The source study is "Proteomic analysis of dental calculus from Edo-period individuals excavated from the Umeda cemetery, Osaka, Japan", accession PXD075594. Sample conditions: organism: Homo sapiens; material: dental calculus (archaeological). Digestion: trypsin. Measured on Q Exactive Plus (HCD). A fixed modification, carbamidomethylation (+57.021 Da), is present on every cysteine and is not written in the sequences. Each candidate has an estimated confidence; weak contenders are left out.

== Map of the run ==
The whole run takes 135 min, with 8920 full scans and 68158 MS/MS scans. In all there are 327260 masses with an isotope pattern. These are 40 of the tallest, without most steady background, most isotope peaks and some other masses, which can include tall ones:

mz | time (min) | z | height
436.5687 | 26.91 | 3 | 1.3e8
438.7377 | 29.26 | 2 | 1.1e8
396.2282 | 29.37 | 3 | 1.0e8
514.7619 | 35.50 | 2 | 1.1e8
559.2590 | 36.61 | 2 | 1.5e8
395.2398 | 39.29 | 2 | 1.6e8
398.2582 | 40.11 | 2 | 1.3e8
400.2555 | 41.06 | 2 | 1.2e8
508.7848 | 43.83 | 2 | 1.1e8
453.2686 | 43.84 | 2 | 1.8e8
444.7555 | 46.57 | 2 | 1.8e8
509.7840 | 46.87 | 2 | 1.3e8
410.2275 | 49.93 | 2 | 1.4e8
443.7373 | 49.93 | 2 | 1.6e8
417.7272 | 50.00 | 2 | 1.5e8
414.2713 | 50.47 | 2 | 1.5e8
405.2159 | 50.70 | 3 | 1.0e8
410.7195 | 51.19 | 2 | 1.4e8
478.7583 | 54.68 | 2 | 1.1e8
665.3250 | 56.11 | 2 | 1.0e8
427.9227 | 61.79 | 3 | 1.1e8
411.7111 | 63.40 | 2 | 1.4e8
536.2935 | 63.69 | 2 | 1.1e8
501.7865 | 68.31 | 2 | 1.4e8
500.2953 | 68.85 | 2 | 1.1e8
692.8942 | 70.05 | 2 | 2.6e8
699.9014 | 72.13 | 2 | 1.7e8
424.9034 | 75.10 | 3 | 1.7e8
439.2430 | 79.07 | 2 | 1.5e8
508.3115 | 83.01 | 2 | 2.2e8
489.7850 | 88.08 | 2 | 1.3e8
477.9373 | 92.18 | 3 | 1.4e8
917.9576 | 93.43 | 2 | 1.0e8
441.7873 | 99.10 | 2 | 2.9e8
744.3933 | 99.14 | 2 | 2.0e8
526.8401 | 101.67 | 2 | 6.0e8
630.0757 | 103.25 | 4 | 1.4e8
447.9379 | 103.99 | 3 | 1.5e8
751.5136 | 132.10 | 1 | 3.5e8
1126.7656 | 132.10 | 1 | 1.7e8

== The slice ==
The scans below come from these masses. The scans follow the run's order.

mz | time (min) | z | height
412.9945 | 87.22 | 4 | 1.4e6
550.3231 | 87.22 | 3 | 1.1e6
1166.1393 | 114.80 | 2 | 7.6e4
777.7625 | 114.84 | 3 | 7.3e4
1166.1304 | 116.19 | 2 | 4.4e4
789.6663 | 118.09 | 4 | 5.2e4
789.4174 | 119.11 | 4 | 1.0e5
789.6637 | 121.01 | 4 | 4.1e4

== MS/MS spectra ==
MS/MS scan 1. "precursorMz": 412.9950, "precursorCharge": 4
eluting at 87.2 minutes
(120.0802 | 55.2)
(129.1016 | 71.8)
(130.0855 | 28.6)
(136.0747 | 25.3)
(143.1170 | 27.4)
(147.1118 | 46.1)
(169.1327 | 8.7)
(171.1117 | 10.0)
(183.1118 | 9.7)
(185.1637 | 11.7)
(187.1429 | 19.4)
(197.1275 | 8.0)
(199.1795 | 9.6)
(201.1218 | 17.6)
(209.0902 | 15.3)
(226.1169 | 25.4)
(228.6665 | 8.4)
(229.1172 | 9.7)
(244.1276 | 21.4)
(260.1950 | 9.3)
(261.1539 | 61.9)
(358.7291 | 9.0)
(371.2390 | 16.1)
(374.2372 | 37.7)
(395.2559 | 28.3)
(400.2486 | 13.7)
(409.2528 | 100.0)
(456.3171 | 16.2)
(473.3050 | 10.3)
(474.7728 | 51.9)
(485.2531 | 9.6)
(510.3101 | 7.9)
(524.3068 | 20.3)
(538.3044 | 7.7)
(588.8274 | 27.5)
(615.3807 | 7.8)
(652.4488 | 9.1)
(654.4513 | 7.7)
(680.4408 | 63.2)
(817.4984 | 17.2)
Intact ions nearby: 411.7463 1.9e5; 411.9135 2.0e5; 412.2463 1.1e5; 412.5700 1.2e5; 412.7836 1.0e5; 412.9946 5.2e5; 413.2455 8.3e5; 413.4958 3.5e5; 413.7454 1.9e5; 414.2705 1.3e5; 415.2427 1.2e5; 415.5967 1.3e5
Interpretation: TIRIPVHMVEVINK (99%)
Fragment matches: 129.1016 (y_1-H2O); 130.0855 (y_1-NH3); 147.1118 (y_1); 187.1429 (a_2); 197.1275 (b_2-H2O); 201.1218 (int. VE-CO); 229.1172 (int. VE); 244.1276 (y_2-NH3); 261.1539 (y_2); 371.2390 (b_3); 374.2372 (y_3); 400.2486 (b_7-H2O^2); 409.2528 (b_7^2); 473.3050 (y_4); 474.7728 (b_8^2); 524.3068 (b_9^2); 588.8274 (b_10^2); 652.4488 (a_6); 680.4408 (b_6); 817.4984 (b_7)

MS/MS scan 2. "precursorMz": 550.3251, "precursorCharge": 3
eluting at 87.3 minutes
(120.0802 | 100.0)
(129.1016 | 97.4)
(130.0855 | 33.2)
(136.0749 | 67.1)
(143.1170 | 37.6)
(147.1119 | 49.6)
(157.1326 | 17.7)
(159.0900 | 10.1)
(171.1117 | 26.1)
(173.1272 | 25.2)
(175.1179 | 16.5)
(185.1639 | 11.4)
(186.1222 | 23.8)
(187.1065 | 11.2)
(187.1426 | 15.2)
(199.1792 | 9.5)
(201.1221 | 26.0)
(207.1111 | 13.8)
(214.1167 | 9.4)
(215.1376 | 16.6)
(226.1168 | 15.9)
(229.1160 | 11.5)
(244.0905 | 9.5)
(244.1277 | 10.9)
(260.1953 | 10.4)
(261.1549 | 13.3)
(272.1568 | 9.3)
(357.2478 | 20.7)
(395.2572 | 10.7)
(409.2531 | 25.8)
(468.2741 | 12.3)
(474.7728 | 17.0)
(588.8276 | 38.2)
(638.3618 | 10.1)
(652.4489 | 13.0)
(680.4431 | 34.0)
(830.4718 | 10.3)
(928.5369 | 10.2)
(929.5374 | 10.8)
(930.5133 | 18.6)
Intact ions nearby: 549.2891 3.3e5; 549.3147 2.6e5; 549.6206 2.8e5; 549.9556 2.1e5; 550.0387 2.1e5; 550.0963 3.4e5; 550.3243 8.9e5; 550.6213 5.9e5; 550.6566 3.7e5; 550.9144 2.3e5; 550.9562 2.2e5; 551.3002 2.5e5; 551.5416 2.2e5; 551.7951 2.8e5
The same neutral mass as scan 1, in a different charge state and at about the same time. Shared peaks include scan 1's b_6, b_7^2, b_8^2, b_10^2, y_1 and y_2.
Interpretation: TIRIPVHMVEVINK (99%)
Fragment matches: 129.1016 (y_1-H2O); 130.0855 (y_1-NH3); 147.1119 (y_1); 186.1222 (b_3^2); 187.1426 (a_2); 215.1376 (b_2); 244.1277 (y_2-NH3); 261.1549 (y_2); 409.2531 (b_7^2); 474.7728 (b_8^2); 588.8276 (b_10^2); 638.3618 (b_11^2); 652.4489 (a_6); 680.4431 (b_6)

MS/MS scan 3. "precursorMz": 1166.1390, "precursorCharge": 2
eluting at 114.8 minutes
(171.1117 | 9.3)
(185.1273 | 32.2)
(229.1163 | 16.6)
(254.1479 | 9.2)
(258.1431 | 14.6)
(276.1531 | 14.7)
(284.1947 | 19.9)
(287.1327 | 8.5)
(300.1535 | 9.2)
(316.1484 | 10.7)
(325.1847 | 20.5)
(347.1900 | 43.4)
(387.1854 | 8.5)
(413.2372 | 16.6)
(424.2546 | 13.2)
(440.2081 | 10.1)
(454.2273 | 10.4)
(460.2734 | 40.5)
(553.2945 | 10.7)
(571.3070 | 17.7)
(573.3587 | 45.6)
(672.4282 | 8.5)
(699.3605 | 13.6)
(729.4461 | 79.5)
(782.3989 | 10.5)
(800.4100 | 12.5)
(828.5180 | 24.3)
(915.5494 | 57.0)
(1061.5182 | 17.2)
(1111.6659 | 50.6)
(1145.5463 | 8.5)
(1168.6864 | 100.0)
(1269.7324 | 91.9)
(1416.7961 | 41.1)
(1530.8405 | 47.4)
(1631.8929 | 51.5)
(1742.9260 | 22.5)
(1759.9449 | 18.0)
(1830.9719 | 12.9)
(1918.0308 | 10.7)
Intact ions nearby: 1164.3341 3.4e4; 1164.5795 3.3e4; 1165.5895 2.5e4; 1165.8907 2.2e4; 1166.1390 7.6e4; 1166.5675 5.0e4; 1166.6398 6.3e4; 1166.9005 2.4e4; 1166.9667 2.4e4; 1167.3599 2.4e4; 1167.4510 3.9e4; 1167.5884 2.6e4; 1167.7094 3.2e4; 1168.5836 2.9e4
Interpretation: LAVESAQTNFTGPVSVGVLLAEK as its M+1 isotope (99%)
Fragment matches: 171.1117 (int. AV); 185.1273 (b_2); 229.1163 (int. VE); 254.1479 (int. GPV); 258.1431 (y_2-H2O); 276.1531 (y_2); 284.1947 (b_3); 287.1327 (int. SAQ); 300.1535 (int. AVE); 316.1484 (int. VES); 347.1900 (y_3); 387.1854 (int. AVES); 413.2372 (b_4); 460.2734 (y_4); 553.2945 (b_6-H2O); 571.3070 (b_6); 573.3587 (y_5); 672.4282 (y_6); 699.3605 (b_7); 729.4461 (y_7); 782.3989 (b_8-H2O); 800.4100 (b_8); 828.5180 (y_8); 915.5494 (y_9); 1061.5182 (b_10); 1111.6659 (y_11); 1145.5463 (b_11-NH3); 1168.6864 (y_12); 1269.7324 (y_13); 1416.7961 (y_14); 1530.8405 (y_15); 1631.8929 (y_16); 1742.9260 (y_17-NH3); 1759.9449 (y_17); 1830.9719 (y_18); 1918.0308 (y_19)

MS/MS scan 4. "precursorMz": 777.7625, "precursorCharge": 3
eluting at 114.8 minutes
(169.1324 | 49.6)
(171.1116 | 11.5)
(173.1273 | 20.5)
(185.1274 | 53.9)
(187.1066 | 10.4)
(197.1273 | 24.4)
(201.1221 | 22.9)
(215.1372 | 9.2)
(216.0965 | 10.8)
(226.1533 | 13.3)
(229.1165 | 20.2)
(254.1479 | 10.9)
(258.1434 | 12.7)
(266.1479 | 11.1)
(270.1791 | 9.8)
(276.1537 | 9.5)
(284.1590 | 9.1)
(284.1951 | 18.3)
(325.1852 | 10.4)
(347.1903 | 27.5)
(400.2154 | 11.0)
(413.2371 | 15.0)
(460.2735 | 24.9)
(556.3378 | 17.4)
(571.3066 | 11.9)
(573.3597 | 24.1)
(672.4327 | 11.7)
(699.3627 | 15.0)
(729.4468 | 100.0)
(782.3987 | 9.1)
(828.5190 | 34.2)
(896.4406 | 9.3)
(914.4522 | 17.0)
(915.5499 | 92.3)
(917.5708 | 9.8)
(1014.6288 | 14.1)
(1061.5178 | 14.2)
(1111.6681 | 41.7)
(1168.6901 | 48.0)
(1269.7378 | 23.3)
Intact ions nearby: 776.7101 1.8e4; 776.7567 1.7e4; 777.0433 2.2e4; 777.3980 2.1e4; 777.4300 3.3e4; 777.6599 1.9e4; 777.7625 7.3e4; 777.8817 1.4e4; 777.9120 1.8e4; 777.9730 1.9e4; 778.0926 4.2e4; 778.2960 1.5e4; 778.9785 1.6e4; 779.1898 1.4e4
Interpretation: LAVESAQTNFTGPVSVGVLLAEK as its M+1 isotope (99%)
Fragment matches: 169.1324 (int. PV-CO); 171.1116 (int. AV); 185.1274 (b_2); 187.1066 (int. VS); 197.1273 (int. PV); 201.1221 (int. VE-CO); 216.0965 (int. TN); 229.1165 (int. VE); 254.1479 (int. GPV); 258.1434 (y_2-H2O); 266.1479 (int. PVS-H2O); 270.1791 (int. GVL); 276.1537 (y_2); 284.1590 (int. PVS); 284.1951 (b_3); 347.1903 (y_3); 413.2371 (b_4); 460.2735 (y_4); 556.3378 (y_11^2); 571.3066 (b_6); 573.3597 (y_5); 672.4327 (y_6); 699.3627 (b_7); 729.4468 (y_7); 782.3987 (b_8-H2O); 828.5190 (y_8); 896.4406 (b_9-H2O); 914.4522 (b_9); 915.5499 (y_9); 1061.5178 (b_10); 1111.6681 (y_11); 1168.6901 (y_12); 1269.7378 (y_13)

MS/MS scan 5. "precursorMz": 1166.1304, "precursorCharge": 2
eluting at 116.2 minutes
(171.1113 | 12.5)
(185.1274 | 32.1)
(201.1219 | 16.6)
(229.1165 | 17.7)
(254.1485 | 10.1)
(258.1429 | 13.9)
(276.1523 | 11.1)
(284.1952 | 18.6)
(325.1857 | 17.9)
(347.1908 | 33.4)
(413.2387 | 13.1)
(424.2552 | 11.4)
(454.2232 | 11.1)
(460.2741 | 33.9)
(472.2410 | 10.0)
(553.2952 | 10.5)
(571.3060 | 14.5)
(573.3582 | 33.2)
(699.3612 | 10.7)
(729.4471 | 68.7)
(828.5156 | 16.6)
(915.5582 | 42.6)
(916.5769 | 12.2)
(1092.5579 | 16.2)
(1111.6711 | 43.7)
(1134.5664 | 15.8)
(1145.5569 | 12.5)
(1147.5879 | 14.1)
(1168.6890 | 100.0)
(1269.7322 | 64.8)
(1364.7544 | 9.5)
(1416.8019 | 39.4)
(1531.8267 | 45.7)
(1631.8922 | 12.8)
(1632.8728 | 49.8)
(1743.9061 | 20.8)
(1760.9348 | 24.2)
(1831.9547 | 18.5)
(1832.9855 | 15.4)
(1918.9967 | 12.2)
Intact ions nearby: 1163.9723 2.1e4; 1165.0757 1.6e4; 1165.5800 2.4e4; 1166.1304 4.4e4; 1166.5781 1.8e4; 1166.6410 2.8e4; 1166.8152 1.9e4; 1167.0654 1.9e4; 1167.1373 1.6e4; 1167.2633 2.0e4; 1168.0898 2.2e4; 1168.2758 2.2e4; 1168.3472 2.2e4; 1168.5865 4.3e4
Interpretation: LAVESAQTN[Deamidated]FTGPVSVGVLLAEK (99%)
Fragment matches: 171.1113 (int. AV); 185.1274 (b_2); 201.1219 (int. VE-CO); 229.1165 (int. VE); 254.1485 (int. GPV); 258.1429 (y_2-H2O); 276.1523 (y_2); 284.1952 (b_3); 347.1908 (y_3); 413.2387 (b_4); 460.2741 (y_4); 553.2952 (b_6-H2O); 571.3060 (b_6); 573.3582 (y_5); 699.3612 (b_7); 729.4471 (y_7); 828.5156 (y_8); 1111.6711 (y_11); 1168.6890 (y_12); 1269.7322 (y_13); 1416.8019 (y_14); 1531.8267 (y_15); 1632.8728 (y_16); 1743.9061 (y_17-NH3); 1760.9348 (y_17); 1831.9547 (y_18); 1918.9967 (y_19)

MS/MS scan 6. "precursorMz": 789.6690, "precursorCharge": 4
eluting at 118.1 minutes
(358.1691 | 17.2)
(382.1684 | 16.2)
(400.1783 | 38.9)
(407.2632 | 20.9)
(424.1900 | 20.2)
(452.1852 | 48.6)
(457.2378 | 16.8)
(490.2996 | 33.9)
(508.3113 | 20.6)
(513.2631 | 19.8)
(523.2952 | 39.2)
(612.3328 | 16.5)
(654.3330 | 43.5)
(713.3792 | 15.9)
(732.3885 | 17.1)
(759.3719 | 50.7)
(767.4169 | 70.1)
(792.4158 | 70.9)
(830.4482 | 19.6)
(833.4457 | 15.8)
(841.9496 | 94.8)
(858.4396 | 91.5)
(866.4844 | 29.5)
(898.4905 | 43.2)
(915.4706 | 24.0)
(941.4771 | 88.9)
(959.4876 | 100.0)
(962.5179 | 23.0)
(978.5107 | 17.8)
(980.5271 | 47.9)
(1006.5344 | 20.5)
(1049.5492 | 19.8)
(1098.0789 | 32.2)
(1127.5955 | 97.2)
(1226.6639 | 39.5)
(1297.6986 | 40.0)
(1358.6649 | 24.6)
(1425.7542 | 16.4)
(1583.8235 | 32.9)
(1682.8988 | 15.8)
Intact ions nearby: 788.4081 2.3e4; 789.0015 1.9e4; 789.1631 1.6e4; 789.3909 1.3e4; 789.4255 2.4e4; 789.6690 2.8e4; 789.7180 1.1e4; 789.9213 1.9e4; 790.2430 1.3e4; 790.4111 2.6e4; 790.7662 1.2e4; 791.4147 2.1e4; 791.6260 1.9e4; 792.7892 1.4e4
Interpretation: ADAGHPPLVTPSSQIVGTQAVFNVLMGRYK as its M+2 isotope (99%)
Fragment matches: 358.1691 (int. GTQA); 400.1783 (int. PSSQ); 407.2632 (int. PPLV); 424.1900 (a_5); 452.1852 (b_5); 508.3113 (int. PPLVT); 513.2631 (int. PSSQI); 523.2952 (y_4); 612.3328 (int. PSSQIV); 654.3330 (y_5); 713.3792 (y_12^2); 732.3885 (y_20^3); 759.3719 (b_8); 767.4169 (y_6); 792.4158 (y_14^2); 830.4482 (a_9); 841.9496 (y_15^2); 858.4396 (b_9); 866.4844 (y_7); 898.4905 (y_16^2); 941.4771 (b_10-H2O); 959.4876 (b_10); 962.5179 (y_17^2); 980.5271 (y_8); 1049.5492 (y_19^2); 1098.0789 (y_20^2); 1127.5955 (y_9); 1226.6639 (y_10); 1297.6986 (y_11); 1358.6649 (b_14); 1425.7542 (y_12); 1583.8235 (y_14); 1682.8988 (y_15)

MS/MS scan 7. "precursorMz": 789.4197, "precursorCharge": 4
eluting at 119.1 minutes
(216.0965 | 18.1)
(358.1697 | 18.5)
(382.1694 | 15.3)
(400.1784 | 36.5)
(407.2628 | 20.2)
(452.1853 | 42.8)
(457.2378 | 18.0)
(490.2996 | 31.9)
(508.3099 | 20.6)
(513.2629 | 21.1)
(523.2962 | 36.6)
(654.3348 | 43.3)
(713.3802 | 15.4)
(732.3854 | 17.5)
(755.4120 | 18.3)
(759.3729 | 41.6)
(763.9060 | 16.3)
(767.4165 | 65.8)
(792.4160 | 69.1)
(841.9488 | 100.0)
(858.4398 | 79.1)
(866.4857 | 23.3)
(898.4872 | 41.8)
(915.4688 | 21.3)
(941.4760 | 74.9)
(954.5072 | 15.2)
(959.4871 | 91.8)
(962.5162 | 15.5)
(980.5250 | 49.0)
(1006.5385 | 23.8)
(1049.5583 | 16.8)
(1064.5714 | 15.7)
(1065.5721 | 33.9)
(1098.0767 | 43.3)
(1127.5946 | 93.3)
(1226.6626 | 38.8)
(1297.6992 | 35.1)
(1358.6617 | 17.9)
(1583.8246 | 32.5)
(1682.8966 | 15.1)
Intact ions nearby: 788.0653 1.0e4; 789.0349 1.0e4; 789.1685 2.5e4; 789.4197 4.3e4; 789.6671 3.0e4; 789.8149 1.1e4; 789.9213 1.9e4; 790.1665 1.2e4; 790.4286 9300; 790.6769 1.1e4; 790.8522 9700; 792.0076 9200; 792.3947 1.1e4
Interpretation: ADAGHPPLVTPSSQIVGTQAVFNVLMGRYK as its M+1 isotope (99%)
Fragment matches: 216.0965 (int. SQ); 358.1697 (int. GTQA); 400.1784 (int. PSSQ); 407.2628 (int. PPLV); 452.1853 (b_5); 508.3099 (int. PPLVT); 513.2629 (int. PSSQI); 523.2962 (y_4); 654.3348 (y_5); 713.3802 (y_12^2); 732.3854 (y_20^3); 759.3729 (b_8); 763.9060 (y_13^2); 767.4165 (y_6); 792.4160 (y_14^2); 841.9488 (y_15^2); 858.4398 (b_9); 866.4857 (y_7); 898.4872 (y_16^2); 941.4760 (b_10-H2O); 959.4871 (b_10); 962.5162 (y_17^2); 980.5250 (y_8); 1049.5583 (y_19^2); 1098.0767 (y_20^2); 1127.5946 (y_9); 1226.6626 (y_10); 1297.6992 (y_11); 1358.6617 (b_14); 1583.8246 (y_14); 1682.8966 (y_15)

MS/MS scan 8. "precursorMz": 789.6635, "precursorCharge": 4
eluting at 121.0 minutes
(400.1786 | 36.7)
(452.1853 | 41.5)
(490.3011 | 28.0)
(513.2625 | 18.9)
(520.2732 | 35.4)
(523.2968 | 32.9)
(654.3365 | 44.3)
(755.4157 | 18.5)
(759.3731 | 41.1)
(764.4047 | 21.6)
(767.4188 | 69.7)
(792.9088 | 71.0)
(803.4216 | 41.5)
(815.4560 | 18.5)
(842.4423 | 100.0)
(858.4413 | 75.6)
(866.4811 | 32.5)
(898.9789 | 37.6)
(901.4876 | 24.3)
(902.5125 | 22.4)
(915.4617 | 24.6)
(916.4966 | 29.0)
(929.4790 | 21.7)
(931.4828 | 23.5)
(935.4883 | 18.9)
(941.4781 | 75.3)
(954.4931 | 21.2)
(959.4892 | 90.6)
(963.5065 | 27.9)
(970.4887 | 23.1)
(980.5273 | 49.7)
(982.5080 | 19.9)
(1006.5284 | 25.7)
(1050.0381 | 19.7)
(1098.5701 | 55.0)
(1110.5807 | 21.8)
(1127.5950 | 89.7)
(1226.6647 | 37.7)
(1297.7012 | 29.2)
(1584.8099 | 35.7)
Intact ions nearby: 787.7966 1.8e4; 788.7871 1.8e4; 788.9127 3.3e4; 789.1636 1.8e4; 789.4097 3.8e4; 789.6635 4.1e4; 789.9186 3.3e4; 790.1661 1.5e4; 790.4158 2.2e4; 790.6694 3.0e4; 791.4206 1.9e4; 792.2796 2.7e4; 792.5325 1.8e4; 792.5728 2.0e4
Interpretation: ADAGHPPLVTPSSQIVGTQ[Deamidated]AVFNVLMGRYK as its M+1 isotope (90%)
Fragment matches: 400.1786 (int. PSSQ); 452.1853 (b_5); 513.2625 (int. PSSQI); 523.2968 (y_4); 654.3365 (y_5); 759.3731 (b_8); 764.4047 (y_13^2); 767.4188 (y_6); 792.9088 (y_14^2); 842.4423 (y_15^2); 858.4413 (b_9); 866.4811 (y_7); 898.9789 (y_16^2); 941.4781 (b_10-H2O); 954.4931 (y_17-NH3^2); 959.4892 (b_10); 963.5065 (y_8-NH3); 980.5273 (y_8); 1006.5284 (y_18^2); 1050.0381 (y_19^2); 1098.5701 (y_20^2); 1127.5950 (y_9); 1226.6647 (y_10); 1297.7012 (y_11); 1584.8099 (y_14)

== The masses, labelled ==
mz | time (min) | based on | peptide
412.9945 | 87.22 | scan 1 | TIRIPVHMVEVINK
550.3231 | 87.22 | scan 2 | TIRIPVHMVEVINK
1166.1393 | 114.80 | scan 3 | LAVESAQTNFTGPVSVGVLLAEK as its M+1 isotope
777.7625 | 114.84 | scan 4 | LAVESAQTNFTGPVSVGVLLAEK as its M+1 isotope
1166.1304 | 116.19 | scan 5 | LAVESAQTN[Deamidated]FTGPVSVGVLLAEK
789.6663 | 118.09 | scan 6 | ADAGHPPLVTPSSQIVGTQAVFNVLMGRYK as its M+2 isotope
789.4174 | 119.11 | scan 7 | ADAGHPPLVTPSSQIVGTQAVFNVLMGRYK as its M+1 isotope
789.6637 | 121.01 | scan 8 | ADAGHPPLVTPSSQIVGTQ[Deamidated]AVFNVLMGRYK as its M+1 isotope